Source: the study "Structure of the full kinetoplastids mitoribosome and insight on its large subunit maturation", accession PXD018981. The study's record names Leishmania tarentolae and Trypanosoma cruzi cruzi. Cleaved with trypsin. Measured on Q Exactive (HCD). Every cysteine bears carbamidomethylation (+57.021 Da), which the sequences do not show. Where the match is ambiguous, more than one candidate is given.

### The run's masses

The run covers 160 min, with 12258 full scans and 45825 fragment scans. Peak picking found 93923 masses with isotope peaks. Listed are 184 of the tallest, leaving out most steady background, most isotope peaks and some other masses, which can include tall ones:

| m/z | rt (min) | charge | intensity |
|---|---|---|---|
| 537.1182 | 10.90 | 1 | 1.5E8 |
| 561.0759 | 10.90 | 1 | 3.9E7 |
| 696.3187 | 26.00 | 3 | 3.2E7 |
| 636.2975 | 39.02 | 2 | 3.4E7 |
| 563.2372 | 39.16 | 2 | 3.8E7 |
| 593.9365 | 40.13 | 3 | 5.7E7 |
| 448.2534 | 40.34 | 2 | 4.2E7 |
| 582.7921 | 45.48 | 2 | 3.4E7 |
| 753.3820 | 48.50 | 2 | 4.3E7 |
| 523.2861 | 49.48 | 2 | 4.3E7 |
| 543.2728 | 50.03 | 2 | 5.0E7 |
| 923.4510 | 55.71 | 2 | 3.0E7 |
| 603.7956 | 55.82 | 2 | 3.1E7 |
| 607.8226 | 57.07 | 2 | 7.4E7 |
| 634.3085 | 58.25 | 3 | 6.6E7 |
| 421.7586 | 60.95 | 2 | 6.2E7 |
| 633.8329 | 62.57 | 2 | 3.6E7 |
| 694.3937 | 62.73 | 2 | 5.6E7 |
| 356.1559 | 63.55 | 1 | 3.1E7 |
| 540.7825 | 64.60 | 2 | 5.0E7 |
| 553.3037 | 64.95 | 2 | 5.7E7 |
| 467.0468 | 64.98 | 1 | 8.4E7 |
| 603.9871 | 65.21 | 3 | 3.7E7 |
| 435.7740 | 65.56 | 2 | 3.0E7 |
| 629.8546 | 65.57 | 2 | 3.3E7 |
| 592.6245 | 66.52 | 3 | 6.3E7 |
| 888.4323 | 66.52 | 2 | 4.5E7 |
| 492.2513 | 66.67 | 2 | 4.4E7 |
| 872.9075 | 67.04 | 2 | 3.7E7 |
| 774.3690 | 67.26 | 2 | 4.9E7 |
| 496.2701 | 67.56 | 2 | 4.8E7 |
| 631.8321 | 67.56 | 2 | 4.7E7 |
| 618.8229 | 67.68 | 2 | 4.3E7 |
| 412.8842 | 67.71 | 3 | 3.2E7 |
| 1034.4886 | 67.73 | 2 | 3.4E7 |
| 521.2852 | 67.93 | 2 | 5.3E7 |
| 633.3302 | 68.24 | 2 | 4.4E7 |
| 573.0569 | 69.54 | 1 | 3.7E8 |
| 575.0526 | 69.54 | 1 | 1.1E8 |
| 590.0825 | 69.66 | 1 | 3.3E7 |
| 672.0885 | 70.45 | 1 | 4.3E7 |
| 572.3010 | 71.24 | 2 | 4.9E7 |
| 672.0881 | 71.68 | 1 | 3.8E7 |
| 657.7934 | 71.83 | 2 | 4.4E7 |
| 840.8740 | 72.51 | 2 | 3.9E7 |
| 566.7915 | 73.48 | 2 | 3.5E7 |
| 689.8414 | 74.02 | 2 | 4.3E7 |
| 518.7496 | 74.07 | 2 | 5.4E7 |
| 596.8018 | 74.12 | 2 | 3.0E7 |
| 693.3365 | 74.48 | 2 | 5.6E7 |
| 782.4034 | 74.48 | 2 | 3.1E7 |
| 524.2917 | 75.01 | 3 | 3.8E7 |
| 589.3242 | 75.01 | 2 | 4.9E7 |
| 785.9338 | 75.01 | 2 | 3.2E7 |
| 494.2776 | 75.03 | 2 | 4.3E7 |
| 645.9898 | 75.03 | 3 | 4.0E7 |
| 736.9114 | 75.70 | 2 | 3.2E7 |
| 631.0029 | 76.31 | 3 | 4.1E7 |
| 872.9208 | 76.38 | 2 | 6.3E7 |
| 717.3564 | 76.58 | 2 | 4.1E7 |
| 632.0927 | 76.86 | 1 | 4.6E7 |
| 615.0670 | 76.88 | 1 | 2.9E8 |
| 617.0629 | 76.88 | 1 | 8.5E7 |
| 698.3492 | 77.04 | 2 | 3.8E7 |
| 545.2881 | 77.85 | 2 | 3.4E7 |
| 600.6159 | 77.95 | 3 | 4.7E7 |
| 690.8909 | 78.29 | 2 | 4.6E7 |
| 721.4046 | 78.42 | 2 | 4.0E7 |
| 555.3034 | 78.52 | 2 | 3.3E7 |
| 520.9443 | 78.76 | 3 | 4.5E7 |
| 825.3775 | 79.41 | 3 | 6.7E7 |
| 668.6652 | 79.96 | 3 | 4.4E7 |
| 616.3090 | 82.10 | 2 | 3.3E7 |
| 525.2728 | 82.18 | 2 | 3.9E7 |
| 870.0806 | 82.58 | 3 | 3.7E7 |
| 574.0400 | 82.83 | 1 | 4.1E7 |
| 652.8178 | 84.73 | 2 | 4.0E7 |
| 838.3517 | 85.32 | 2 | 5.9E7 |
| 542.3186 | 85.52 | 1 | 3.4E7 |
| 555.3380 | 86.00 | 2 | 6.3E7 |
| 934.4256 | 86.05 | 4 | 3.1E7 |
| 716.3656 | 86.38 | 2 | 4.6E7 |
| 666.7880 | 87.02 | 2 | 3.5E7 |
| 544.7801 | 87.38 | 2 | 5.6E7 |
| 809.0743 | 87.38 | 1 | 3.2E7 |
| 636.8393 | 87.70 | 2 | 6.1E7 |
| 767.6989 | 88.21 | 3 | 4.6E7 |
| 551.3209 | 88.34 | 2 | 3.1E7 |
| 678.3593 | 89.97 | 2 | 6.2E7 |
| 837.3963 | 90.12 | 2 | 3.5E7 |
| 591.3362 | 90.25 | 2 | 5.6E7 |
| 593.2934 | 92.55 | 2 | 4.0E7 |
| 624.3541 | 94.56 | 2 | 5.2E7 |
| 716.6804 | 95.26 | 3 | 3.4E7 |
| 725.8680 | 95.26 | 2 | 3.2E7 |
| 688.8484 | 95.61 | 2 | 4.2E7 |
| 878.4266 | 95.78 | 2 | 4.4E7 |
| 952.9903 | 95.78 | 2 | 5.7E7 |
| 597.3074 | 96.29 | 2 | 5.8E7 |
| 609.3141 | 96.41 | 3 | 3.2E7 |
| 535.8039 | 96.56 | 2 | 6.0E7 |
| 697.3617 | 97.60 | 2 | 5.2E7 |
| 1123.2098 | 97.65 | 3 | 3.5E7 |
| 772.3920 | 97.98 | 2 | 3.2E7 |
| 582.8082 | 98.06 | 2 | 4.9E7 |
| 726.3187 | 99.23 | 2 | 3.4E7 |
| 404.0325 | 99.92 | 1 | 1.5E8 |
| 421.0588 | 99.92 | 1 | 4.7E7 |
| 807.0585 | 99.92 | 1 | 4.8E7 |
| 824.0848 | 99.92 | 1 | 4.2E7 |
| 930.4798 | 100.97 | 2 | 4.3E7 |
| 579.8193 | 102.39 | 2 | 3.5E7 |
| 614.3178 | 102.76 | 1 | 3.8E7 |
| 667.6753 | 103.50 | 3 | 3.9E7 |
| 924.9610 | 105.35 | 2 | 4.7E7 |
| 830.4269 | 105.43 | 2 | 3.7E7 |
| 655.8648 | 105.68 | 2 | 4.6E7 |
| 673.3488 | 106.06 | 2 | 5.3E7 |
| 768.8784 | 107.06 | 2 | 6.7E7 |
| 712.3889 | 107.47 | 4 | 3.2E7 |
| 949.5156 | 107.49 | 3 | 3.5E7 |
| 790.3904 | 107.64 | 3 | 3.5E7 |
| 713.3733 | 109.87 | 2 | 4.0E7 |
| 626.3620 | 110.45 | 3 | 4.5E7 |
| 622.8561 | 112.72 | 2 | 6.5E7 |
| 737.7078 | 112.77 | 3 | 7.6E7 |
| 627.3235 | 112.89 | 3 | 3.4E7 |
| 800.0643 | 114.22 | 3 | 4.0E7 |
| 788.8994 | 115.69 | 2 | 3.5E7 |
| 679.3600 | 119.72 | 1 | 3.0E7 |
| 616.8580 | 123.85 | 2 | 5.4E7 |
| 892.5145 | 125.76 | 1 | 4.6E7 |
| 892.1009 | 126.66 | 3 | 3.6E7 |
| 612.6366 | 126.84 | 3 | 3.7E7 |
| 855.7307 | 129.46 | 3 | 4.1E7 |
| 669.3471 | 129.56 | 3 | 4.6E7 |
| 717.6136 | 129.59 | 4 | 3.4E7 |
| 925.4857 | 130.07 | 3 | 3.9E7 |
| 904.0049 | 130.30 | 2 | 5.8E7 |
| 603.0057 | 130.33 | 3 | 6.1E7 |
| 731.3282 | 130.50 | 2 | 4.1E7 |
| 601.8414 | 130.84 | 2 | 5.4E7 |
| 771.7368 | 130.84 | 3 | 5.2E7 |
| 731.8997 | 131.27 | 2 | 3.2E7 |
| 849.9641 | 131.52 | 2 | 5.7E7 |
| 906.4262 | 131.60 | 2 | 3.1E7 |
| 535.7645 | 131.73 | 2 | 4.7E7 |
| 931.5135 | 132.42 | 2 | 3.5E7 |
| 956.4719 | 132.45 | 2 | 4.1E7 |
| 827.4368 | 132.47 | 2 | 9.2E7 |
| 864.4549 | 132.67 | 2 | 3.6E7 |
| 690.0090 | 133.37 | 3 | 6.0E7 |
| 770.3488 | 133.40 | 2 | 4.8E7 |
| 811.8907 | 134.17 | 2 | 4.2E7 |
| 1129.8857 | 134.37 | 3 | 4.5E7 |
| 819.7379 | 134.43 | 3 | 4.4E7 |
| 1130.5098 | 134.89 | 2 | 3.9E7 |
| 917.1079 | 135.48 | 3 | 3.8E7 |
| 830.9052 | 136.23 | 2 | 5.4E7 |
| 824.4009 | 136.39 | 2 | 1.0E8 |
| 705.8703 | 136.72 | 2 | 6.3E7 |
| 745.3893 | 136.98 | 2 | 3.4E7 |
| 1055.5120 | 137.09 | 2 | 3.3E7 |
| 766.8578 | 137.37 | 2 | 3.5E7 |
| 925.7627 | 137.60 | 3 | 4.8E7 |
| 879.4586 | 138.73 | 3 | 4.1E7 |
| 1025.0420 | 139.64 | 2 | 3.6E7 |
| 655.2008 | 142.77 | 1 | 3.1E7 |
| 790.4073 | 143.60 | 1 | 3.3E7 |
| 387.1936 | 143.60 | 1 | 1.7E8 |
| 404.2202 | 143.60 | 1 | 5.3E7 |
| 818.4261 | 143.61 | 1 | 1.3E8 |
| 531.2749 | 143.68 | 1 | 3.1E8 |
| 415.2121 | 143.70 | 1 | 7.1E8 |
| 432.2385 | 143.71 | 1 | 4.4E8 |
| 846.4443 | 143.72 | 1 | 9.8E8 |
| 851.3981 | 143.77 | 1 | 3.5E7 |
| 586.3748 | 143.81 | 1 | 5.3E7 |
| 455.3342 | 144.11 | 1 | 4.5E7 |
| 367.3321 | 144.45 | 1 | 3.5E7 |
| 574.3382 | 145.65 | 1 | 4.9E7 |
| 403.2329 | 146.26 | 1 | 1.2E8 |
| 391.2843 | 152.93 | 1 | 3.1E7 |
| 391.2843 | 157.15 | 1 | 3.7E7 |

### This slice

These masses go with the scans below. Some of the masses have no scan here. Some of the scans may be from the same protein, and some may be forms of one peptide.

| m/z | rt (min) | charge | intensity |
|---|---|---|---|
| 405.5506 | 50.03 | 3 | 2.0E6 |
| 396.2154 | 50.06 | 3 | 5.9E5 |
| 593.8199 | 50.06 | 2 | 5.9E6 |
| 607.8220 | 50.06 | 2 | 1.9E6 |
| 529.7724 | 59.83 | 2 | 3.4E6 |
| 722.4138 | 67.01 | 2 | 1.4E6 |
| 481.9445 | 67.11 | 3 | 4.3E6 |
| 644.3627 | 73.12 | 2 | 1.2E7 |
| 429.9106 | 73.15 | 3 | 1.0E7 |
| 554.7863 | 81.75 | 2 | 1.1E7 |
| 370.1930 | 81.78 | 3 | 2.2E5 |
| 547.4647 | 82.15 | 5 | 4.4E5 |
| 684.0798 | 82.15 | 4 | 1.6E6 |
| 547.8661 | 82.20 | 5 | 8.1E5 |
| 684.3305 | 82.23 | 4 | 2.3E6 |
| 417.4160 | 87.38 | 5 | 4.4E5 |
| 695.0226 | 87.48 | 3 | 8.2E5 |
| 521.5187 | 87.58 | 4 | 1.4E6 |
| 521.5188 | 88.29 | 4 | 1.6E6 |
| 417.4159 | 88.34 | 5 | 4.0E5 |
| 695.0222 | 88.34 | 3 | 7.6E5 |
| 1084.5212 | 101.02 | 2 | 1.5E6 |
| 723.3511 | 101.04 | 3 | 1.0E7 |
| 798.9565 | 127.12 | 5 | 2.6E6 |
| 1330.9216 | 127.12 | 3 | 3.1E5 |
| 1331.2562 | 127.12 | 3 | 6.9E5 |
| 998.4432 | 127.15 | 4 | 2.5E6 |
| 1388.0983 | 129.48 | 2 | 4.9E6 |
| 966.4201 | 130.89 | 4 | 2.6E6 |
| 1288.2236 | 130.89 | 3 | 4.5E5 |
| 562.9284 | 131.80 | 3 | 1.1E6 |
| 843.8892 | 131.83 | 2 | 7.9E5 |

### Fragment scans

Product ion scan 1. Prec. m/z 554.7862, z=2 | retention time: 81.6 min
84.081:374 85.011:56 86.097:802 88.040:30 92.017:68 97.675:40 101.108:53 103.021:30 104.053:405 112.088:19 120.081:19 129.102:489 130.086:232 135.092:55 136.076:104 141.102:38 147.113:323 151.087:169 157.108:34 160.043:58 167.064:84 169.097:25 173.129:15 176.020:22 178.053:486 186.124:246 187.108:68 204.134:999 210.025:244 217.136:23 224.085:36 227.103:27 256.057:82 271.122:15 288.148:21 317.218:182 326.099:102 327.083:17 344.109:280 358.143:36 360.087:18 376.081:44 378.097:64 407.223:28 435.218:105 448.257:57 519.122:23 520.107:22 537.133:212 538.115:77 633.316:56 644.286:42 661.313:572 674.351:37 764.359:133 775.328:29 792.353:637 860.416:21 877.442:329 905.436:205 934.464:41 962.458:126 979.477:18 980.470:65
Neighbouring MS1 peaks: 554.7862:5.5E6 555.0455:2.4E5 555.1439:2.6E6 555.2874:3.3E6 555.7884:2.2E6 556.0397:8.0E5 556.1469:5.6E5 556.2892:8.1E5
Leading candidate: RMFPEMIGK (confidence 0.99)
Ion assignments: {"84.081": "imm(K-NH3)", "86.097": "imm(L/I)", "101.108": "imm(K)", "104.053": "imm(M)", "112.088": "imm(R-NH3)", "120.081": "imm(F)", "129.102": "y(1)-H2O", "130.086": "y(1)-NH3", "147.113": "y(1)", "186.124": "y(2)-H2O", "187.108": "y(2)-NH3", "204.134": "y(2)", "227.103": "internal PE", "271.122": "b(2)-NH3", "288.148": "b(2)", "317.218": "y(3)", "358.143": "internal PEM", "407.223": "a(3)", "435.218": "b(3)", "448.257": "y(4)", "633.316": "a(5)", "644.286": "b(5)-NH3", "661.313": "b(5)", "674.351": "y(6)", "764.359": "a(6)", "775.328": "b(6)-NH3", "792.353": "b(6)", "877.442": "a(7)", "905.436": "b(7)", "934.464": "a(8)", "962.458": "b(8)"}

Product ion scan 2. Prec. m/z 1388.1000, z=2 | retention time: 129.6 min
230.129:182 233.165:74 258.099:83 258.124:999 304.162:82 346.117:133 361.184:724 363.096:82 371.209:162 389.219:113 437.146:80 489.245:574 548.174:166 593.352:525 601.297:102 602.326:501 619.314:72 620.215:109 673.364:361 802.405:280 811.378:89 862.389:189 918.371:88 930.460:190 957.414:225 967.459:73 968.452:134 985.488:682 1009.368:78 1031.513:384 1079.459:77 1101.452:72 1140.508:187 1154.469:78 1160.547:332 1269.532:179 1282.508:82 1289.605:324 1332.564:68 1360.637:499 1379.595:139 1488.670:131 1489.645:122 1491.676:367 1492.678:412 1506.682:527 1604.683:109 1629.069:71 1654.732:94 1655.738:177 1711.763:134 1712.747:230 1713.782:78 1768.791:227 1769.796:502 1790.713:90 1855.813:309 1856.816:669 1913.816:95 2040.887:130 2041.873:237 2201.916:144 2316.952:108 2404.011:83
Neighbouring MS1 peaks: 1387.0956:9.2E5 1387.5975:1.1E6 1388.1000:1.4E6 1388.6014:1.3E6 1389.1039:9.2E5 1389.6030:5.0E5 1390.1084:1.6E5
Leading candidate: FLQTEQDYEDYWGDNYDVYRR (confidence 0.90)
Ion assignments: {"233.165": "a(2)", "371.209": "b(3)-H2O", "389.219": "b(3)", "593.352": "y(4)", "601.297": "b(5)-H2O", "619.314": "b(5)", "862.389": "b(7)", "957.414": "y(14)²⁺", "968.452": "y(7)-NH3", "985.488": "y(7)", "1140.508": "y(9)-NH3", "1269.532": "b(10)", "1379.595": "parent-NH3²⁺", "1488.670": "y(11)-H2O", "1489.645": "y(11)-NH3", "1506.682": "y(11)", "1604.683": "y(12)-NH3", "1790.713": "b(14)", "1913.816": "y(14)"}

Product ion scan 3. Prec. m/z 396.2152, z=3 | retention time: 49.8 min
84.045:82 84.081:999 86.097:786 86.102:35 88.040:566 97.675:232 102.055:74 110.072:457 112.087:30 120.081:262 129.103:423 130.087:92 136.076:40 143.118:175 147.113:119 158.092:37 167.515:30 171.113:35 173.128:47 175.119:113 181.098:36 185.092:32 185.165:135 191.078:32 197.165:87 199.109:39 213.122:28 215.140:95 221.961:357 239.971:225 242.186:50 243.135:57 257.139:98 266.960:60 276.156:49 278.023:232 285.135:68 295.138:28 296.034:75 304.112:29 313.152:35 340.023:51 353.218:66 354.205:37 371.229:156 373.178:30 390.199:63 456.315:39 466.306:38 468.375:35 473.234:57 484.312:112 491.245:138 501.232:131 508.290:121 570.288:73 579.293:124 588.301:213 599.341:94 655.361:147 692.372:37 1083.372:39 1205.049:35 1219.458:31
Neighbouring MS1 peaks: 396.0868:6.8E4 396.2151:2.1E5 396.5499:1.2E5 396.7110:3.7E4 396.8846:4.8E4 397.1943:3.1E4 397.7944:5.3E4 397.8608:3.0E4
Leading candidate: KLELDPTNEK (confidence 0.99)
Ion assignments: {"84.045": "imm(E-H2O)", "84.081": "imm(K-NH3)", "86.097": "imm(L/I)", "88.040": "imm(D)", "102.055": "imm(E)", "129.103": "y(1)-H2O", "130.087": "y(1)-NH3", "147.113": "y(1)", "242.186": "b(2)", "276.156": "y(2)", "295.138": "internal PTN-H2O", "313.152": "internal PTN", "353.218": "b(3)-H2O", "354.205": "b(3)-NH3", "371.229": "b(3)", "390.199": "y(3)", "456.315": "a(4)", "466.306": "b(4)-H2O", "473.234": "y(8)²⁺", "484.312": "b(4)", "491.245": "y(4)", "570.288": "y(5)-H2O", "588.301": "y(5)", "599.341": "b(5)"}

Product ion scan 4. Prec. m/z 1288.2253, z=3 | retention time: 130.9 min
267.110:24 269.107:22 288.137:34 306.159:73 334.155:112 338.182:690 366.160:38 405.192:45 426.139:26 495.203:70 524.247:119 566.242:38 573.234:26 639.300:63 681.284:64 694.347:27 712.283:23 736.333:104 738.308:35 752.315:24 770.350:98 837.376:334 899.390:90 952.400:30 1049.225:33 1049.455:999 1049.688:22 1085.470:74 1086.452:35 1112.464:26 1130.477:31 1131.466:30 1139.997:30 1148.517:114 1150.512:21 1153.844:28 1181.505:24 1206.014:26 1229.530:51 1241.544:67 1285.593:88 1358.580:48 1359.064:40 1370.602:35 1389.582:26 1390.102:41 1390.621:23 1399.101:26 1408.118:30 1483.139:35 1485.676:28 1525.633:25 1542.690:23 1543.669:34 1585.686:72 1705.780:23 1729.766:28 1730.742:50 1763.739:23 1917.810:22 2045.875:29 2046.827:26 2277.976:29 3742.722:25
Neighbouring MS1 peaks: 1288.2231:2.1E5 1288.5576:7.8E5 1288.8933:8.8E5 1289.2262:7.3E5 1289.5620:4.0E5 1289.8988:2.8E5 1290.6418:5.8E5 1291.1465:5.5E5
Leading candidate: FWAPHMEWGVENTPSMEQYQEHVPDTPDADYR (confidence 0.99)
Ion assignments: {"267.110": "internal EH", "269.107": "internal HM", "306.159": "a(2)", "334.155": "b(2)", "338.182": "y(2)", "366.160": "internal PHM", "405.192": "b(3)", "495.203": "internal PHME", "524.247": "y(4)", "573.234": "internal PSMEQ", "639.300": "b(5)", "681.284": "internal PHMEW", "736.333": "y(6)", "738.308": "internal PHMEWG", "770.350": "b(6)", "837.376": "y(7)", "899.390": "b(7)", "952.400": "y(8)", "1049.455": "y(9)", "1085.470": "b(8)", "1130.477": "y(19)-H2O²⁺", "1148.517": "y(10)", "1181.505": "y(20)-NH3²⁺", "1241.544": "b(10)", "1285.593": "y(11)", "1370.602": "b(11)", "1389.582": "y(24)²⁺", "1399.101": "b(23)-NH3²⁺", "1542.690": "y(13)", "1585.686": "b(13)", "1729.766": "y(29)²⁺", "2277.976": "y(19)"}

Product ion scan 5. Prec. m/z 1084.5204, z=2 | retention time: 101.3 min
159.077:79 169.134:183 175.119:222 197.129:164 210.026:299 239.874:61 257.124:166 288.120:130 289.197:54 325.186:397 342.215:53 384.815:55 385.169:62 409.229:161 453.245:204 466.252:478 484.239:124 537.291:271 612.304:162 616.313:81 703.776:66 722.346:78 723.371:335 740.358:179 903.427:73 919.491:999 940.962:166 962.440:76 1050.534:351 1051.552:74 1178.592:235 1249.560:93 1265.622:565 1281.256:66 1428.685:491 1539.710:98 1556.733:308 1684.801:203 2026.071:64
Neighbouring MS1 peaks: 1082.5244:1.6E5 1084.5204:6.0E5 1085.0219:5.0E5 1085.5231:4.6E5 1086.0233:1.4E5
Leading candidate: TGEPVQQYSQMPVWAGPHR (confidence 0.99)
Ion assignments: {"159.077": "b(2)", "169.134": "internal PV-CO", "175.119": "y(1)", "197.129": "internal PV", "257.124": "internal QQ", "288.120": "b(3)", "325.186": "internal PVQ", "385.169": "b(4)", "409.229": "y(3)", "453.245": "internal PVQQ", "466.252": "y(4)", "484.239": "b(5)", "537.291": "y(5)", "612.304": "b(6)", "616.313": "internal PVQQY", "722.346": "b(7)-H2O", "723.371": "y(6)", "740.358": "b(7)", "903.427": "b(8)", "919.491": "y(8)", "940.962": "y(16)²⁺", "1050.534": "y(9)", "1178.592": "y(10)", "1249.560": "b(11)", "1265.622": "y(11)", "1428.685": "y(12)", "1539.710": "y(13)-NH3", "1556.733": "y(13)", "1684.801": "y(14)"}

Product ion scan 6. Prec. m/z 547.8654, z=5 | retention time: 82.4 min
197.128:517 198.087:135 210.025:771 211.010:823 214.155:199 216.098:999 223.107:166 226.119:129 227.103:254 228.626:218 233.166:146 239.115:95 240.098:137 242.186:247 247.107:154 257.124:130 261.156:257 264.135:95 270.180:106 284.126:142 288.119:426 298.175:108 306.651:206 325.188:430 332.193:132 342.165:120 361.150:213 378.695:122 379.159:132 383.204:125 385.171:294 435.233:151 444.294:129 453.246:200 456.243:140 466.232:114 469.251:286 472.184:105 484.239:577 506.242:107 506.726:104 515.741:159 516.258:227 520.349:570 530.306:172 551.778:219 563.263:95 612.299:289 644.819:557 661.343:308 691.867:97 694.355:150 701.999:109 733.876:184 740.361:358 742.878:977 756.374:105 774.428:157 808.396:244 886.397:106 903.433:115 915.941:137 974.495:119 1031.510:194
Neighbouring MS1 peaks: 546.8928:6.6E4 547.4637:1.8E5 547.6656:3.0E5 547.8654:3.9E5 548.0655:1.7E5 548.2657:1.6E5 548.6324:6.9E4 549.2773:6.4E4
Leading candidate: TGEPVQQYSQMPVWAGPHRDHANK at M+2 (confidence 0.99)
Ion assignments: {"226.119": "internal AGP", "261.156": "y(2)", "284.126": "y(5)-NH3²⁺", "288.119": "b(3)", "325.188": "internal PVQ", "332.193": "y(3)", "361.150": "internal QYS-H2O", "379.159": "internal QYS", "385.171": "b(4)", "453.246": "internal PVQQ", "456.243": "a(5)", "466.232": "b(5)-H2O", "469.251": "y(4)", "484.239": "b(5)", "516.258": "y(9)²⁺", "551.778": "y(10)²⁺", "612.299": "b(6)", "644.819": "y(11)²⁺", "694.355": "y(12)²⁺", "733.876": "y(13)-H2O²⁺", "740.361": "b(7)", "742.878": "y(13)²⁺", "808.396": "y(14)²⁺", "886.397": "b(8)-NH3", "915.941": "y(16)²⁺", "974.495": "y(8)", "1031.510": "y(9)"}

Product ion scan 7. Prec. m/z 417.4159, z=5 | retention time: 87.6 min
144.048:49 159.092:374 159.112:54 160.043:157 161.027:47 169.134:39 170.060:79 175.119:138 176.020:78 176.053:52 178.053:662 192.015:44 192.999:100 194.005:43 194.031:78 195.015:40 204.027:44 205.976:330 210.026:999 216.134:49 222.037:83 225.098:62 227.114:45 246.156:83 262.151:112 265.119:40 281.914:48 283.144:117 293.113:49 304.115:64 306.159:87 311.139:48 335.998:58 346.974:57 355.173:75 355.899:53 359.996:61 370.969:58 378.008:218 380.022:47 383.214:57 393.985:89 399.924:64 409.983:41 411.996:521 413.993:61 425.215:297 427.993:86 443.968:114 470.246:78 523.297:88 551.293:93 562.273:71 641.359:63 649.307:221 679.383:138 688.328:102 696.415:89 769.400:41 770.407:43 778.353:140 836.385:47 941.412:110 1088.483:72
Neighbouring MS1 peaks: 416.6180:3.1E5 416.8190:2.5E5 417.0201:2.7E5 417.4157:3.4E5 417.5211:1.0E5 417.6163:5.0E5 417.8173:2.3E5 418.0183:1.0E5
Leading candidate: IQSRPVKWFYESHYSR (confidence 0.99)
Ion assignments: {"159.092": "imm(W)", "175.119": "y(1)", "262.151": "y(2)", "425.215": "y(3)", "562.273": "y(4)", "649.307": "y(5)", "778.353": "y(6)", "941.412": "y(7)", "1088.483": "y(8)"}

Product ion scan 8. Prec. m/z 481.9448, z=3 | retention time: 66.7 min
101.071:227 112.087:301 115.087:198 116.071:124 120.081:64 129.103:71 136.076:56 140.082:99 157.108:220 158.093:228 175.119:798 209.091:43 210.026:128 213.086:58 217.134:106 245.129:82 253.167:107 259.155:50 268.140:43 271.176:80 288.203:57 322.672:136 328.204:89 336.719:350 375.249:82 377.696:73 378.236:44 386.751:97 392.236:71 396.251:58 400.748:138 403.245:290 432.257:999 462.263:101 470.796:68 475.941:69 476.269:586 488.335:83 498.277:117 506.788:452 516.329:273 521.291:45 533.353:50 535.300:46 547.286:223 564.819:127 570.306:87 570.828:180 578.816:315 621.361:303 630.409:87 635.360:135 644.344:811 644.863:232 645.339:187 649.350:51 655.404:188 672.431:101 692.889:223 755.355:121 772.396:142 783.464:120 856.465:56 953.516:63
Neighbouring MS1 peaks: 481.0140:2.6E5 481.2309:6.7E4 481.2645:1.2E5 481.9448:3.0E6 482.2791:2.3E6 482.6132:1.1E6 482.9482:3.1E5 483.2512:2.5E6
Leading candidate: RFVIRQPDGSLR (confidence 0.99)
Ion assignments: {"101.071": "imm(Q)", "112.087": "imm(R-NH3)", "120.081": "imm(F)", "157.108": "y(1)-H2O", "158.093": "y(1)-NH3", "175.119": "y(1)", "213.086": "internal PD", "271.176": "y(2)-NH3", "288.203": "y(2)", "322.672": "y(6)²⁺", "328.204": "b(5)-NH3²⁺", "336.719": "b(5)²⁺", "375.249": "a(3)", "377.696": "y(7)-H2O²⁺", "392.236": "b(6)-NH3²⁺", "400.748": "b(6)²⁺", "403.245": "b(3)", "432.257": "y(4)", "475.941": "parent-H2O³⁺", "476.269": "parent-NH3³⁺", "488.335": "a(4)", "498.277": "b(8)-NH3²⁺", "506.788": "b(8)²⁺", "516.329": "b(4)", "521.291": "y(9)²⁺", "535.300": "b(9)²⁺", "547.286": "y(5)", "570.306": "b(10)-NH3²⁺", "570.828": "y(10)²⁺", "578.816": "b(10)²⁺", "635.360": "b(11)²⁺", "655.404": "b(5)-NH3", "672.431": "b(5)", "772.396": "y(7)", "783.464": "b(6)-NH3"}

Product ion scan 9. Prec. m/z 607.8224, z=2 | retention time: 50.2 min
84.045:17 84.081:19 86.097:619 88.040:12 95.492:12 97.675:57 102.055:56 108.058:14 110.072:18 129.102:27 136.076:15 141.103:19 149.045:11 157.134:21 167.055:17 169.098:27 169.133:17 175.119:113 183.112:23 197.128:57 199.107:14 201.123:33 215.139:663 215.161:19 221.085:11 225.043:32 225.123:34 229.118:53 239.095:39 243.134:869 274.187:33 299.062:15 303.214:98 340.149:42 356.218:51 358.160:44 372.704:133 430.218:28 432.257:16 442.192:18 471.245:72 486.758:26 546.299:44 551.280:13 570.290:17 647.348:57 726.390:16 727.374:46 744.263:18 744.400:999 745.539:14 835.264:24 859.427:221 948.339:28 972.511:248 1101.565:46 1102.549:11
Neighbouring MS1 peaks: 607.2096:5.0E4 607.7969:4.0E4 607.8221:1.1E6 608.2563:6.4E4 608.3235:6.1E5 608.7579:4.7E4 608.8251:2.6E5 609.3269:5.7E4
Leading candidate: LELDPTNEKR (confidence 0.99)
Ion assignments: {"84.045": "imm(E-H2O)", "84.081": "imm(K-NH3)", "86.097": "imm(L/I)", "88.040": "imm(D)", "102.055": "imm(E)", "175.119": "y(1)", "199.107": "internal PT", "201.123": "internal LD-CO", "215.139": "a(2)", "225.123": "b(2)-H2O", "229.118": "internal LD", "243.134": "b(2)", "303.214": "y(2)", "340.149": "internal ELD-H2O", "356.218": "b(3)", "358.160": "internal ELD", "372.704": "y(6)²⁺", "430.218": "y(7)²⁺", "432.257": "y(3)", "442.192": "internal PTNE", "471.245": "b(4)", "486.758": "y(8)²⁺", "546.299": "y(4)", "551.280": "y(9)²⁺", "570.290": "internal PTNEK", "647.348": "y(5)", "726.390": "y(6)-H2O", "727.374": "y(6)-NH3", "744.400": "y(6)", "859.427": "y(7)", "972.511": "y(8)"}

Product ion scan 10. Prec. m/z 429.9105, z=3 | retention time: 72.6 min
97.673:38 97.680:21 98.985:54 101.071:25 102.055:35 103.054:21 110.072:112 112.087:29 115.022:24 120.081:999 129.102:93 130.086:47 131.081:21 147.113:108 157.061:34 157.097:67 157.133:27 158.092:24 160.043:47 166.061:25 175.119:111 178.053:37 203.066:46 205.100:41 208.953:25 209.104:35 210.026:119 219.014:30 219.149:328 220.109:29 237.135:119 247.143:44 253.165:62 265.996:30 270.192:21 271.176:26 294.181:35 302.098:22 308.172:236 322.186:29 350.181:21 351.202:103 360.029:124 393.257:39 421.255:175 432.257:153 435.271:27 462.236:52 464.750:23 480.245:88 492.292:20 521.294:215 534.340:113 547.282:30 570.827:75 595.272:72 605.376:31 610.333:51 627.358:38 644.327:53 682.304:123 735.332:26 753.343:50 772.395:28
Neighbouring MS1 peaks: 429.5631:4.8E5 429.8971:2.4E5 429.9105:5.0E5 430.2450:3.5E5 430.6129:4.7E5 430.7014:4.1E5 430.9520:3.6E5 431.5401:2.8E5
Against scan 8, this peptide measures about 156.10 Da lighter. Shared peaks include that scan's y(1), y(4), y(5), y(7), y(9)²⁺ and y(10)²⁺. Moved by the same mass: that scan's b(3) to 247.143 (b(2) here).
Leading candidate: FVIRQPDGSLR (confidence 0.99)
Ion assignments: {"101.071": "imm(Q)", "112.087": "imm(R-NH3)", "120.081": "imm(F)", "158.092": "y(1)-NH3", "175.119": "y(1)", "219.149": "a(2)", "247.143": "b(2)", "270.192": "y(2)-H2O", "271.176": "y(2)-NH3", "432.257": "y(4)", "464.750": "y(8)²⁺", "521.294": "y(9)²⁺", "547.282": "y(5)", "570.827": "y(10)²⁺", "627.358": "b(5)-NH3", "644.327": "y(6)", "772.395": "y(7)"}
Likely also present: VHALLASDEGFK/3 at m/z 429.56, with y(1) 147.113, b(2) 237.135, y(2) 294.181, b(3) 308.172, y(3) 351.202, b(4) 421.255, y(4) 480.245, b(5) 534.340, y(5) 595.272, b(6) 605.376, y(6) 682.304, y(7) 753.343

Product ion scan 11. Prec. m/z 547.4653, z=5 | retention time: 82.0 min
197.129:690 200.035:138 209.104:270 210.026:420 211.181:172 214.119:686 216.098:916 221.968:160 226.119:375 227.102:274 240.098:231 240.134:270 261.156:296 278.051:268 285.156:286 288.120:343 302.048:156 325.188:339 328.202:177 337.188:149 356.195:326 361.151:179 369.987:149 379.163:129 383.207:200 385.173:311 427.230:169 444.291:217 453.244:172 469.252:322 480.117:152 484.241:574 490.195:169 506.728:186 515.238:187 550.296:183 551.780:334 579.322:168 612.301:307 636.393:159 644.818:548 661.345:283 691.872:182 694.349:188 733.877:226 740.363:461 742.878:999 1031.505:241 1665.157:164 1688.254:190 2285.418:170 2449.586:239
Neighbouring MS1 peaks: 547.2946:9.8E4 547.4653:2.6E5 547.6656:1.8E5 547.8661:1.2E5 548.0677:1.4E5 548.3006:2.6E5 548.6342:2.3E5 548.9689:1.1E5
Relative to scan 5, this peptide measures about 565.26 Da heavier. Recurring here: scan 5's b(3), b(4), b(5), b(6) and b(7). Moved by the same mass: scan 5's y(4) to 1031.505 (y(9) here).
Leading candidate: TGEPVQQYSQMPVWAGPHRDHANK (confidence 0.99)
Ion assignments: {"226.119": "internal AGP", "261.156": "y(2)", "288.120": "b(3)", "325.188": "internal PVQ", "356.195": "internal VQQ", "361.151": "internal QYS-H2O", "379.163": "internal QYS", "383.207": "internal PVW", "385.173": "b(4)", "453.244": "internal PVQQ", "469.252": "y(4)", "484.241": "b(5)", "551.780": "y(10)²⁺", "612.301": "b(6)", "644.818": "y(11)²⁺", "694.349": "y(12)²⁺", "733.877": "y(13)-H2O²⁺", "740.363": "b(7)", "742.878": "y(13)²⁺", "1031.505": "y(9)"}

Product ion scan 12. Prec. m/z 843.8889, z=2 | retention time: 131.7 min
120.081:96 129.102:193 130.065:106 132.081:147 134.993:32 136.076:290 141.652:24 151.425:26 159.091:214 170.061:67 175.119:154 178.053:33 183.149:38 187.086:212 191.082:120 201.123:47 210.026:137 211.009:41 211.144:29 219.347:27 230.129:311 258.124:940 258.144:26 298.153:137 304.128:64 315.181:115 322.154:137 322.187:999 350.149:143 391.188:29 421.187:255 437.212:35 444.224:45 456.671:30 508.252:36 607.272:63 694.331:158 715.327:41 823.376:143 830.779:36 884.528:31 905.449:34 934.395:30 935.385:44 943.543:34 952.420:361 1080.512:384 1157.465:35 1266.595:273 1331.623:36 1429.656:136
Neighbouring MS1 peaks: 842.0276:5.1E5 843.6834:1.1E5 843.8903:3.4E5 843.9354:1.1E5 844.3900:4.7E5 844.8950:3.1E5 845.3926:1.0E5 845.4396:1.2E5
Leading candidate: AWYWKEEWADFR (confidence 0.99)
Ion assignments: {"120.081": "imm(F)", "136.076": "imm(Y)", "159.091": "imm(W)", "175.119": "y(1)", "230.129": "a(2)", "258.124": "b(2)", "258.144": "internal KE", "315.181": "internal WK", "322.154": "internal WY-CO", "322.187": "y(2)", "350.149": "internal WY", "421.187": "b(3)", "437.212": "y(3)", "444.224": "internal WKE", "508.252": "y(4)", "607.272": "b(4)", "694.331": "y(5)", "715.327": "y(10)²⁺", "823.376": "y(6)", "935.385": "y(7)-NH3", "952.420": "y(7)", "1080.512": "y(8)", "1266.595": "y(9)", "1429.656": "y(10)"}

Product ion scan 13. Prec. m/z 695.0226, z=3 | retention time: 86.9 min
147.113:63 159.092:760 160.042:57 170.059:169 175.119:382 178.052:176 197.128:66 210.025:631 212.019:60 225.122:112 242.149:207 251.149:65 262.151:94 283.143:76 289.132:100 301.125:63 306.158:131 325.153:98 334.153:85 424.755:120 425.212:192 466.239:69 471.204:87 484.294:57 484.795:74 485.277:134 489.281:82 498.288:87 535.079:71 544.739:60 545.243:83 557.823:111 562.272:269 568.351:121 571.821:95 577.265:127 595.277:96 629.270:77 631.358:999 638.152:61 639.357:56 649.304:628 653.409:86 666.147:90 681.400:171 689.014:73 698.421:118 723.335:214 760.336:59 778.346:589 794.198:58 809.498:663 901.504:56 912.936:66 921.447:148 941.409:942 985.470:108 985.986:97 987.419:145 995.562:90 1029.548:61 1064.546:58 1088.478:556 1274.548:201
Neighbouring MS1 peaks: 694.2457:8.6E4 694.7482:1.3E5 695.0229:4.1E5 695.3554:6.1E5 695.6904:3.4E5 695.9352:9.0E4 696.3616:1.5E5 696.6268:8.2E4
Same neutral mass as scan 7, at another charge. The peaks in common include that scan's y(1), y(2), y(3), y(4), y(5), y(6), y(7) and y(8).
Leading candidate: IQSRPVKWFYESHYSR (confidence 0.99)
Ion assignments: {"159.092": "imm(W)", "175.119": "y(1)", "197.128": "internal PV", "225.122": "b(2)-NH3", "242.149": "b(2)", "262.151": "y(2)", "301.125": "internal HY", "306.158": "internal WF-CO", "325.153": "y(5)²⁺", "334.153": "internal WF", "425.212": "y(3)", "471.204": "y(7)²⁺", "485.277": "b(4)", "489.281": "b(8)-H2O²⁺", "498.288": "b(8)²⁺", "544.739": "y(8)²⁺", "545.243": "y(4)-NH3", "562.272": "y(4)", "571.821": "b(9)²⁺", "629.270": "y(9)-NH3²⁺", "649.304": "y(5)", "653.409": "a(6)", "681.400": "b(6)", "689.014": "parent-H2O³⁺", "760.336": "y(6)-H2O", "778.346": "y(6)", "809.498": "b(7)", "912.936": "y(14)-NH3²⁺", "921.447": "y(14)²⁺", "941.409": "y(7)", "985.470": "y(15)²⁺", "995.562": "b(8)", "1088.478": "y(8)", "1274.548": "y(9)"}

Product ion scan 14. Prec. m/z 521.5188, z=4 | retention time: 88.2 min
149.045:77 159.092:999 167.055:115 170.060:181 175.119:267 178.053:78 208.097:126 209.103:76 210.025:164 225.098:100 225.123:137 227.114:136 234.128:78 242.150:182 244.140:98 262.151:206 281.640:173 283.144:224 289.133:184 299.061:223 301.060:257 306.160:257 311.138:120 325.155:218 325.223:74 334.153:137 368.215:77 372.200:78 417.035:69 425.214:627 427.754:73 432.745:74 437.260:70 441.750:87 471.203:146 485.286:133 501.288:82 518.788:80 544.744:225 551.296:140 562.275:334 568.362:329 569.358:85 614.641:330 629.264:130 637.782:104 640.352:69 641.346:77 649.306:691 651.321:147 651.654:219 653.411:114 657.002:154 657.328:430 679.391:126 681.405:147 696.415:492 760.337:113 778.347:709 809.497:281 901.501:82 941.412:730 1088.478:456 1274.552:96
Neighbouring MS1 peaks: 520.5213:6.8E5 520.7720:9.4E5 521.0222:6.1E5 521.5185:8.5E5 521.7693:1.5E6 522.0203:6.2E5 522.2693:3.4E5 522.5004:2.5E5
Same neutral mass as scan 13, in a different charge state. Recurring here: that scan's y(5), y(5)²⁺, y(6), y(7), y(7)²⁺, y(8), y(8)²⁺ and y(9).
Leading candidate: IQSRPVKWFYESHYSR (confidence 0.99)
Ion assignments: {"159.092": "imm(W)", "175.119": "y(1)", "225.098": "internal SH", "225.123": "b(2)-NH3", "242.150": "b(2)", "244.140": "y(2)-H2O", "262.151": "y(2)", "281.640": "y(4)²⁺", "283.144": "internal FY-CO", "306.160": "internal WF-CO", "311.138": "internal FY", "325.155": "y(5)²⁺", "325.223": "internal PVK", "334.153": "internal WF", "372.200": "internal QSR", "425.214": "y(3)", "471.203": "y(7)²⁺", "485.286": "b(4)", "544.744": "y(8)²⁺", "562.275": "y(4)", "614.641": "y(14)³⁺", "629.264": "y(9)-NH3²⁺", "637.782": "y(9)²⁺", "649.306": "y(5)", "653.411": "a(6)", "657.328": "y(15)³⁺", "681.405": "b(6)", "760.337": "y(6)-H2O", "778.347": "y(6)", "809.497": "b(7)", "941.412": "y(7)", "1088.478": "y(8)", "1274.552": "y(9)"}

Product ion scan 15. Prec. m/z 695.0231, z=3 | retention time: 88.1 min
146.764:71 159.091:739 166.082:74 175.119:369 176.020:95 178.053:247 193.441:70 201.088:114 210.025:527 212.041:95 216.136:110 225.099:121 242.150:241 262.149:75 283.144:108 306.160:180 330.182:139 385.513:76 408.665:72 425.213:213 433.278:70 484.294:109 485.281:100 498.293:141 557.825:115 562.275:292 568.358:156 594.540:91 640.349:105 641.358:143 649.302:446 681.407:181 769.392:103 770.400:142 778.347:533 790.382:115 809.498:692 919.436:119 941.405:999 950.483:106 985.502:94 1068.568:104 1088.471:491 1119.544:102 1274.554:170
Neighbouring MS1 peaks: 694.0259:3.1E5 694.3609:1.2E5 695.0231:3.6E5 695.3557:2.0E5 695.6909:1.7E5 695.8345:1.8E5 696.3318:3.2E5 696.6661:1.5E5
Same neutral mass as scan 14, in a different charge state and at about the same time. The peaks in common include scan 14's y(2), y(3), y(4), y(5), y(6), y(7), y(8) and y(9).
Leading candidate: IQSRPVKWFYESHYSR (confidence 0.99)
Ion assignments: {"159.091": "imm(W)", "175.119": "y(1)", "225.099": "internal SH", "242.150": "b(2)", "262.149": "y(2)", "425.213": "y(3)", "485.281": "b(4)", "498.293": "b(8)²⁺", "562.275": "y(4)", "649.302": "y(5)", "681.407": "b(6)", "778.347": "y(6)", "809.498": "b(7)", "941.405": "y(7)", "1088.471": "y(8)", "1274.554": "y(9)"}

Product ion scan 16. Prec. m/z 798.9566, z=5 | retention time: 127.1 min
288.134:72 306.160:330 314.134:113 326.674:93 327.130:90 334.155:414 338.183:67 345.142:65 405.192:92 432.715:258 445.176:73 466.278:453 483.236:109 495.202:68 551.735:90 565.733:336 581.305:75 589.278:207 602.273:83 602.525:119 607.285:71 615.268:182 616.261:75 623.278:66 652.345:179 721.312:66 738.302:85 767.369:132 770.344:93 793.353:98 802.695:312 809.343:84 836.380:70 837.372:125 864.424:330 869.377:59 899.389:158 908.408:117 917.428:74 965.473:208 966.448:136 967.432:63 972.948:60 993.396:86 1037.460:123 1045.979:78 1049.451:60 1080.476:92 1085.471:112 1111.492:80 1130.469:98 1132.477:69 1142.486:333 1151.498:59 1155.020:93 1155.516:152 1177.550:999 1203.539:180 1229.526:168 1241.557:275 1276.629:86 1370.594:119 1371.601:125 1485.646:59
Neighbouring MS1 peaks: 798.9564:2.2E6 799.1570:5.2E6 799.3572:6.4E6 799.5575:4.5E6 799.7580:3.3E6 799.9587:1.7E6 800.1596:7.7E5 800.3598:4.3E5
Against scan 4, this peptide measures about 128.09 Da heavier. Shared peaks include scan 4's b(2), b(3), b(6), b(7), b(8), b(10) and b(11). Shifted by that mass: that scan's y(2) to 466.278 (y(3) here), y(4) to 652.345 (y(5) here), y(6) to 864.424 (y(7) here), y(7) to 965.473 (y(8) here), y(9) to 1177.550 (y(10) here).
Leading candidate: FWAPHMEWGVENTPSMEQYQEHVPDTPDADYRK (confidence 0.99)
Ion assignments: {"306.160": "a(2)", "314.134": "internal PDT", "326.674": "y(5)²⁺", "327.130": "internal ENT-H2O", "334.155": "b(2)", "345.142": "internal ENT", "405.192": "b(3)", "432.715": "y(7)²⁺", "445.176": "internal PSME", "466.278": "y(3)", "483.236": "y(8)²⁺", "495.202": "internal PHME", "581.305": "y(4)", "589.278": "y(10)²⁺", "652.345": "y(5)", "738.302": "internal PHMEWG", "767.369": "y(6)", "770.344": "b(6)", "793.353": "b(13)²⁺", "802.695": "y(20)³⁺", "836.380": "y(21)³⁺", "864.424": "y(7)", "899.389": "b(7)", "908.408": "y(15)-H2O²⁺", "917.428": "y(15)²⁺", "965.473": "y(8)", "972.948": "y(16)-NH3²⁺", "1037.460": "y(17)-NH3²⁺", "1045.979": "y(17)²⁺", "1085.471": "b(8)", "1111.492": "y(18)²⁺", "1142.486": "b(9)", "1155.020": "y(19)²⁺", "1155.516": "y(19)²⁺ isotope", "1177.550": "y(10)", "1203.539": "y(20)²⁺", "1241.557": "b(10)", "1276.629": "y(11)", "1370.594": "b(11)", "1371.601": "b(11) isotope"}

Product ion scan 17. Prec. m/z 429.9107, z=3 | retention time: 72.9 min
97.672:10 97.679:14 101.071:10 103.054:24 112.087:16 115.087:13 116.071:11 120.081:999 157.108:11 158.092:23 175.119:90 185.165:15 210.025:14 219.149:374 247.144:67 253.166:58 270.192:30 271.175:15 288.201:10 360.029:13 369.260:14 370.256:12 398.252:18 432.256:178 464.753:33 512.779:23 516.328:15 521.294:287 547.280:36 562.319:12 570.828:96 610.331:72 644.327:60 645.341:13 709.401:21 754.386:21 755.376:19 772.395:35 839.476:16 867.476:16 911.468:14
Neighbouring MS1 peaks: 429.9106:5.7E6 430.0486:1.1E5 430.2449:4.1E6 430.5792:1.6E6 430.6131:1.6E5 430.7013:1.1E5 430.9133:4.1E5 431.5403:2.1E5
The same precursor as scan 10 and at about the same time. Shared peaks include scan 10's b(2), y(1), y(4), y(5), y(7), y(8)²⁺, y(9)²⁺ and y(10)²⁺.
Leading candidate: FVIRQPDGSLR (confidence 0.99)
Ion assignments: {"101.071": "imm(Q)", "112.087": "imm(R-NH3)", "120.081": "imm(F)", "157.108": "y(1)-H2O", "158.092": "y(1)-NH3", "175.119": "y(1)", "219.149": "a(2)", "247.144": "b(2)", "270.192": "y(2)-H2O", "271.175": "y(2)-NH3", "288.201": "y(2)", "369.260": "internal VIR", "398.252": "internal IRQ", "432.256": "y(4)", "464.753": "y(8)²⁺", "512.779": "y(9)-NH3²⁺", "516.328": "b(4)", "521.294": "y(9)²⁺", "547.280": "y(5)", "562.319": "y(10)-NH3²⁺", "570.828": "y(10)²⁺", "754.386": "y(7)-H2O", "772.395": "y(7)", "911.468": "y(8)-NH3"}

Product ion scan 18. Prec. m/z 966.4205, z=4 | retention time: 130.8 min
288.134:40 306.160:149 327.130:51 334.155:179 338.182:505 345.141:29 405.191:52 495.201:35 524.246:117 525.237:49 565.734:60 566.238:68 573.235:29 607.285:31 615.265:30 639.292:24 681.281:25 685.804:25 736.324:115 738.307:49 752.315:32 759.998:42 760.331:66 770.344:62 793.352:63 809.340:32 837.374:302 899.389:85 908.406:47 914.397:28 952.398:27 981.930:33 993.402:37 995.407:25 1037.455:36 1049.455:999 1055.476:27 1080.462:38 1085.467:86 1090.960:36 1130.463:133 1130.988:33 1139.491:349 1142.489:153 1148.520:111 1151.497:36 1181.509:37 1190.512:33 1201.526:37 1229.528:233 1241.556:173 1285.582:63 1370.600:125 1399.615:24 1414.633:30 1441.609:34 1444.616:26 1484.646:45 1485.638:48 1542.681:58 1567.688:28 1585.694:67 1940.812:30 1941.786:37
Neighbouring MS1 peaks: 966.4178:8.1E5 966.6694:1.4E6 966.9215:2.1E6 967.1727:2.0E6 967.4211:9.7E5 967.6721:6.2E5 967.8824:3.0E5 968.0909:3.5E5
Same neutral mass as scan 4, in a different charge state and at about the same time. The peaks in common include scan 4's y(4), y(6), y(7), y(8), y(9), y(10), y(11) and y(13).
Leading candidate: FWAPHMEWGVENTPSMEQYQEHVPDTPDADYR (confidence 0.99)
Ion assignments: {"306.160": "a(2)", "327.130": "internal ENT-H2O", "334.155": "b(2)", "338.182": "y(2)", "345.141": "internal ENT", "405.191": "b(3)", "495.201": "internal PHME", "524.246": "y(4)", "525.237": "y(9)²⁺", "573.235": "internal PSMEQ", "681.281": "internal PHMEW", "685.804": "b(11)²⁺", "736.324": "y(6)", "738.307": "internal PHMEWG", "759.998": "y(19)³⁺", "760.331": "y(19)³⁺ isotope", "770.344": "b(6)", "793.352": "b(13)²⁺", "837.374": "y(7)", "899.389": "b(7)", "908.406": "y(15)-H2O²⁺", "952.398": "y(8)", "981.930": "y(16)²⁺", "1049.455": "y(9)", "1085.467": "b(8)", "1090.960": "y(18)²⁺", "1130.988": "y(19)-NH3²⁺", "1139.491": "y(19)²⁺", "1142.489": "b(9)", "1148.520": "y(10)", "1181.509": "y(20)-NH3²⁺", "1241.556": "b(10)", "1285.582": "y(11)", "1370.600": "b(11)", "1414.633": "y(12)", "1484.646": "b(12)", "1485.638": "b(12) isotope", "1542.681": "y(13)", "1567.688": "b(13)-H2O", "1585.694": "b(13)"}

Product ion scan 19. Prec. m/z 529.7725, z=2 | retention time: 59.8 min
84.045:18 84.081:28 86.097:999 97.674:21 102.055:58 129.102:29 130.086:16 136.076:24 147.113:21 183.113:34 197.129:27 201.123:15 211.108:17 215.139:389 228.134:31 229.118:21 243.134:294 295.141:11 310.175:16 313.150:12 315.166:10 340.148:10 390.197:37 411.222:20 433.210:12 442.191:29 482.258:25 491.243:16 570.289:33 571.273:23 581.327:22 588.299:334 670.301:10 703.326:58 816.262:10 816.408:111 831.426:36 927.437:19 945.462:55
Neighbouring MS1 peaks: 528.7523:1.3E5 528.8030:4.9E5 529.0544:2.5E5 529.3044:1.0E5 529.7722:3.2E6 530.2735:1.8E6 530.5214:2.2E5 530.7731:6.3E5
Against scan 3, this peptide measures about 128.09 Da lighter. Shared peaks include that scan's y(1), y(3), y(4) and y(5). Shifted by that mass: scan 3's b(3) to 243.134 (b(2) here).
Leading candidate: LELDPTNEK (confidence 0.99)
Ion assignments: {"84.045": "imm(E-H2O)", "84.081": "imm(K-NH3)", "86.097": "imm(L/I)", "102.055": "imm(E)", "129.102": "y(1)-H2O", "130.086": "y(1)-NH3", "147.113": "y(1)", "201.123": "internal LD-CO", "215.139": "a(2)", "229.118": "internal LD", "243.134": "b(2)", "295.141": "internal PTN-H2O", "313.150": "internal PTN", "390.197": "y(3)", "442.191": "internal PTNE", "491.243": "y(4)", "570.289": "y(5)-H2O", "571.273": "y(5)-NH3", "588.299": "y(5)", "703.326": "y(6)", "816.408": "y(7)", "927.437": "y(8)-H2O"}
Likely also present: INSYVATYK/2 at m/z 529.78, with b(2) 228.134, y(2) 310.175, b(3) 315.166, y(3) 411.222, y(4) 482.258, y(5) 581.327, y(7) 831.426, y(8) 945.462

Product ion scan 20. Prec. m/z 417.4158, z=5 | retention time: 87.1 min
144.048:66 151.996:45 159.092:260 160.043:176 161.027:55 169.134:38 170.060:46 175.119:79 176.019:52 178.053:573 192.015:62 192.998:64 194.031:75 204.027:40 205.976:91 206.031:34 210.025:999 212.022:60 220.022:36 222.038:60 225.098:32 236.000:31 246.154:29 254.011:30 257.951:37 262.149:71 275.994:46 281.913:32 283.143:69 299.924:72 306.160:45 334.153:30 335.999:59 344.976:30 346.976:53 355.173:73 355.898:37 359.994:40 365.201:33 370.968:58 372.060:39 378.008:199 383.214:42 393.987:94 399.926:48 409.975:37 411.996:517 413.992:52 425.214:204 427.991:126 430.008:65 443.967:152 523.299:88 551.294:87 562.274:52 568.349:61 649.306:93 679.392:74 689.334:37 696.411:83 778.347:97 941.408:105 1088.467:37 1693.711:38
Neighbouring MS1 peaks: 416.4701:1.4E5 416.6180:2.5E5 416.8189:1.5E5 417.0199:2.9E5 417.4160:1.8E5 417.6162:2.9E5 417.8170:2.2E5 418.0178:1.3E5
Same precursor as scan 7 and at about the same time. Recurring here: that scan's y(1), y(2), y(3), y(4), y(5), y(6), y(7) and y(8).
Leading candidate: IQSRPVKWFYESHYSR (confidence 0.99)
Ion assignments: {"159.092": "imm(W)", "175.119": "y(1)", "262.149": "y(2)", "425.214": "y(3)", "562.274": "y(4)", "649.306": "y(5)", "778.347": "y(6)", "941.408": "y(7)", "1088.467": "y(8)"}

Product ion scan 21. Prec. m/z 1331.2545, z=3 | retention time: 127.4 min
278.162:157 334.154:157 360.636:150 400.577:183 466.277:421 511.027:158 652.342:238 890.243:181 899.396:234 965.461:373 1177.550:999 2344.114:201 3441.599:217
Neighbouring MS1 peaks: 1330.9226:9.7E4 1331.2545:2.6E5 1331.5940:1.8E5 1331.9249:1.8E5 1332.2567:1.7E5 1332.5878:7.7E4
Leading candidate: FWAPHMEWGVENTPSMEQYQEHVPDTPDADYRK at M+1 (confidence 0.55)
Ion assignments: {"334.154": "b(2)", "466.277": "y(3)", "652.342": "y(5)", "899.396": "b(7)", "965.461": "y(8)", "1177.550": "y(10)"}

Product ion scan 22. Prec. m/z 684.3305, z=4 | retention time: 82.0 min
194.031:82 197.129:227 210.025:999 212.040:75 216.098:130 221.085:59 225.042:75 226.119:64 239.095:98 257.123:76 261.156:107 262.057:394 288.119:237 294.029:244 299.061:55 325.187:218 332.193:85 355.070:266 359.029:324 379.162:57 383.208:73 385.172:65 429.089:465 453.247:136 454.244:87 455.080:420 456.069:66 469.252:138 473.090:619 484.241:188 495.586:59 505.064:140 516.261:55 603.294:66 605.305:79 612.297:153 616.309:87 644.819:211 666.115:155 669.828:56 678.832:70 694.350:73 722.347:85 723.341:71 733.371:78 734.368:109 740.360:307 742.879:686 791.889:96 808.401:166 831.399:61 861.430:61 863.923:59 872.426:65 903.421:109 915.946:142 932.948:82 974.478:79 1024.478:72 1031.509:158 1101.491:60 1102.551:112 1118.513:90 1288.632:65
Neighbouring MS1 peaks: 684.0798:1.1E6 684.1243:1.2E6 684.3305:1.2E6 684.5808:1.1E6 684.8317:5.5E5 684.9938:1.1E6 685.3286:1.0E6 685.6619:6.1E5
Leading candidate: TGEPVQQYSQMPVWAGPHRDHANK at M+1 (confidence 0.99)
Ion assignments: {"226.119": "internal AGP", "261.156": "y(2)", "288.119": "b(3)", "325.187": "internal PVQ", "332.193": "y(3)", "379.162": "internal QYS", "383.208": "internal PVW", "385.172": "b(4)", "453.247": "internal PVQQ", "454.244": "internal PVWA", "469.252": "y(4)", "484.241": "b(5)", "495.586": "y(13)³⁺", "516.261": "y(9)²⁺", "612.297": "b(6)", "616.309": "internal PVQQY", "644.819": "y(11)²⁺", "694.350": "y(12)²⁺", "722.347": "b(7)-H2O", "734.368": "y(13)-NH3²⁺", "740.360": "b(7)", "742.879": "y(13)²⁺", "808.401": "y(14)²⁺", "863.923": "y(15)-NH3²⁺", "872.426": "y(15)²⁺", "903.421": "b(8)", "915.946": "y(16)²⁺", "1031.509": "y(9)", "1101.491": "b(10)-NH3", "1102.551": "y(10)", "1118.513": "b(10)", "1288.632": "y(11)"}

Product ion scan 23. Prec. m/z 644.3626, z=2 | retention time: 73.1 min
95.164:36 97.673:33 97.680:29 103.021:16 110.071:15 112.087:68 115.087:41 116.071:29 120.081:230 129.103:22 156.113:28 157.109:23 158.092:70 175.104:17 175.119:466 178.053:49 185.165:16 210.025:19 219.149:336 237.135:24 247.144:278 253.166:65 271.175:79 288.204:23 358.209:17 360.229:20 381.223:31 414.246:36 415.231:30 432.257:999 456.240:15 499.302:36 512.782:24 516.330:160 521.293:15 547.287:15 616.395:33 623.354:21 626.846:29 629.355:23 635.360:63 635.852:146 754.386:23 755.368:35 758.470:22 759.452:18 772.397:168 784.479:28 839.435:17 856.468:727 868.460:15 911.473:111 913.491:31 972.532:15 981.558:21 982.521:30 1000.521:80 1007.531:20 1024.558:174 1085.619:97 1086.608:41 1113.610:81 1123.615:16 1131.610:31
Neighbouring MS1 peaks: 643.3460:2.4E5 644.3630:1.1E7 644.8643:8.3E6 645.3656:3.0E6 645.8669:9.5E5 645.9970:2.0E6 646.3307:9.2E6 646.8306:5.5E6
Same neutral mass as scan 17, at another charge and at about the same time. The peaks in common include scan 17's b(2), b(4), y(1), y(2), y(4), y(5), y(7) and y(9)²⁺.
Leading candidate: FVIRQPDGSLR (confidence 0.99)
Ion assignments: {"112.087": "imm(R-NH3)", "120.081": "imm(F)", "157.109": "y(1)-H2O", "158.092": "y(1)-NH3", "175.119": "y(1)", "219.149": "a(2)", "247.144": "b(2)", "271.175": "y(2)-NH3", "288.204": "y(2)", "358.209": "y(3)-NH3", "360.229": "b(3)", "414.246": "y(4)-H2O", "415.231": "y(4)-NH3", "432.257": "y(4)", "456.240": "y(8)-NH3²⁺", "499.302": "b(4)-NH3", "512.782": "y(9)-NH3²⁺", "516.330": "b(4)", "521.293": "y(9)²⁺", "547.287": "y(5)", "635.360": "parent-H2O²⁺", "635.852": "parent-NH3²⁺", "754.386": "y(7)-H2O", "755.368": "y(7)-NH3", "772.397": "y(7)", "839.435": "b(7)-NH3", "856.468": "b(7)", "911.473": "y(8)-NH3", "913.491": "b(8)", "972.532": "a(9)", "982.521": "b(9)-H2O", "1000.521": "b(9)", "1024.558": "y(9)-NH3", "1085.619": "a(10)", "1113.610": "b(10)", "1123.615": "y(10)-NH3"}

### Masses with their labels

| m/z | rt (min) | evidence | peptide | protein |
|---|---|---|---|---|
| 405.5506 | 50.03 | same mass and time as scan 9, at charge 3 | LELDPTNEKR | Chromosome passenger complex (CPC) protein INCENP N terminal (A0A640KUY9) |
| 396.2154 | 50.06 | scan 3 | KLELDPTNEK | Chromosome passenger complex (CPC) protein INCENP N terminal (A0A640KUY9) |
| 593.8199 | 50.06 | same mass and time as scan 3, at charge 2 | KLELDPTNEK | Chromosome passenger complex (CPC) protein INCENP N terminal (A0A640KUY9) |
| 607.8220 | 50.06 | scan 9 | LELDPTNEKR | Chromosome passenger complex (CPC) protein INCENP N terminal (A0A640KUY9) |
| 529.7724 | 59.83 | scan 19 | LELDPTNEK | Chromosome passenger complex (CPC) protein INCENP N terminal (A0A640KUY9) |
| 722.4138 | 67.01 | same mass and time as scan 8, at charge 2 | RFVIRQPDGSLR | Chromosome passenger complex (CPC) protein INCENP N terminal (A0A640KUY9) |
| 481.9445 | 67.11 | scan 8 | RFVIRQPDGSLR | Chromosome passenger complex (CPC) protein INCENP N terminal (A0A640KUY9) |
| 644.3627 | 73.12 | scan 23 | FVIRQPDGSLR | Chromosome passenger complex (CPC) protein INCENP N terminal (A0A640KUY9) |
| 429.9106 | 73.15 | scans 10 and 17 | FVIRQPDGSLR | Chromosome passenger complex (CPC) protein INCENP N terminal (A0A640KUY9) |
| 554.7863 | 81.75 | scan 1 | RMFPEMIGK | Chromosome passenger complex (CPC) protein INCENP N terminal (A0A640KUY9) |
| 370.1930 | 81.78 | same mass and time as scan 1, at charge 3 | RMFPEMIGK | Chromosome passenger complex (CPC) protein INCENP N terminal (A0A640KUY9) |
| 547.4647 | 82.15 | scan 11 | TGEPVQQYSQMPVWAGPHRDHANK | Chromosome passenger complex (CPC) protein INCENP N terminal (A0A640KUY9) |
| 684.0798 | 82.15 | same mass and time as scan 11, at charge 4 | TGEPVQQYSQMPVWAGPHRDHANK | Chromosome passenger complex (CPC) protein INCENP N terminal (A0A640KUY9) |
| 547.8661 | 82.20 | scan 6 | TGEPVQQYSQMPVWAGPHRDHANK at M+2 | Chromosome passenger complex (CPC) protein INCENP N terminal (A0A640KUY9) |
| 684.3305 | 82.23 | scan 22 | TGEPVQQYSQMPVWAGPHRDHANK at M+1 | Chromosome passenger complex (CPC) protein INCENP N terminal (A0A640KUY9) |
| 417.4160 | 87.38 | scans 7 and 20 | IQSRPVKWFYESHYSR | Chromosome passenger complex (CPC) protein INCENP N terminal (A0A640KUY9) |
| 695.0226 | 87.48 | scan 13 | IQSRPVKWFYESHYSR | Chromosome passenger complex (CPC) protein INCENP N terminal (A0A640KUY9) |
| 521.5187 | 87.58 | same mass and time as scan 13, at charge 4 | IQSRPVKWFYESHYSR | Chromosome passenger complex (CPC) protein INCENP N terminal (A0A640KUY9) |
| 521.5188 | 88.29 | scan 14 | IQSRPVKWFYESHYSR | Chromosome passenger complex (CPC) protein INCENP N terminal (A0A640KUY9) |
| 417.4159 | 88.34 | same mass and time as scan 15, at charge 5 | IQSRPVKWFYESHYSR | Chromosome passenger complex (CPC) protein INCENP N terminal (A0A640KUY9) |
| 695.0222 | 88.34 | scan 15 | IQSRPVKWFYESHYSR | Chromosome passenger complex (CPC) protein INCENP N terminal (A0A640KUY9) |
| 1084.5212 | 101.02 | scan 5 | TGEPVQQYSQMPVWAGPHR | Chromosome passenger complex (CPC) protein INCENP N terminal (A0A640KUY9) |
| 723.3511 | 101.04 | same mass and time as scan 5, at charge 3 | TGEPVQQYSQMPVWAGPHR | Chromosome passenger complex (CPC) protein INCENP N terminal (A0A640KUY9) |
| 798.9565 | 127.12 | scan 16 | FWAPHMEWGVENTPSMEQYQEHVPDTPDADYRK | Chromosome passenger complex (CPC) protein INCENP N terminal (A0A640KUY9) |
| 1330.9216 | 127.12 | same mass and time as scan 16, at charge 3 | FWAPHMEWGVENTPSMEQYQEHVPDTPDADYRK | Chromosome passenger complex (CPC) protein INCENP N terminal (A0A640KUY9) |
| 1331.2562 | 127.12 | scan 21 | FWAPHMEWGVENTPSMEQYQEHVPDTPDADYRK at M+1 (uncertain) | Chromosome passenger complex (CPC) protein INCENP N terminal (A0A640KUY9), if the peptide is right |
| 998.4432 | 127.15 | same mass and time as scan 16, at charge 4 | FWAPHMEWGVENTPSMEQYQEHVPDTPDADYRK | Chromosome passenger complex (CPC) protein INCENP N terminal (A0A640KUY9) |
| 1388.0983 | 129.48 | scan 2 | FLQTEQDYEDYWGDNYDVYRR | Chromosome passenger complex (CPC) protein INCENP N terminal (A0A640KUY9) |
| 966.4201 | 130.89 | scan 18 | FWAPHMEWGVENTPSMEQYQEHVPDTPDADYR | Chromosome passenger complex (CPC) protein INCENP N terminal (A0A640KUY9) |
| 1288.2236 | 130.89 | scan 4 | FWAPHMEWGVENTPSMEQYQEHVPDTPDADYR | Chromosome passenger complex (CPC) protein INCENP N terminal (A0A640KUY9) |
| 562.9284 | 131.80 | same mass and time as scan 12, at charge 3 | AWYWKEEWADFR | Chromosome passenger complex (CPC) protein INCENP N terminal (A0A640KUY9) |
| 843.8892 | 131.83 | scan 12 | AWYWKEEWADFR | Chromosome passenger complex (CPC) protein INCENP N terminal (A0A640KUY9) |

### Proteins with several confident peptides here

- Scans 1, 2, 3, 4, 5, 6, 7, 8, 9, 10, 11, 12, 13, 14, 15, 16, 17, 18, 19, 20, 22 and 23: 13 peptides of Chromosome passenger complex (CPC) protein INCENP N terminal (LtaPh_3539500, A0A640KUY9). These scans cover residues 387-439, 460-470, 472-483, 492-536 and 540-555 of its 604 residues. Scan 21 may belong here too.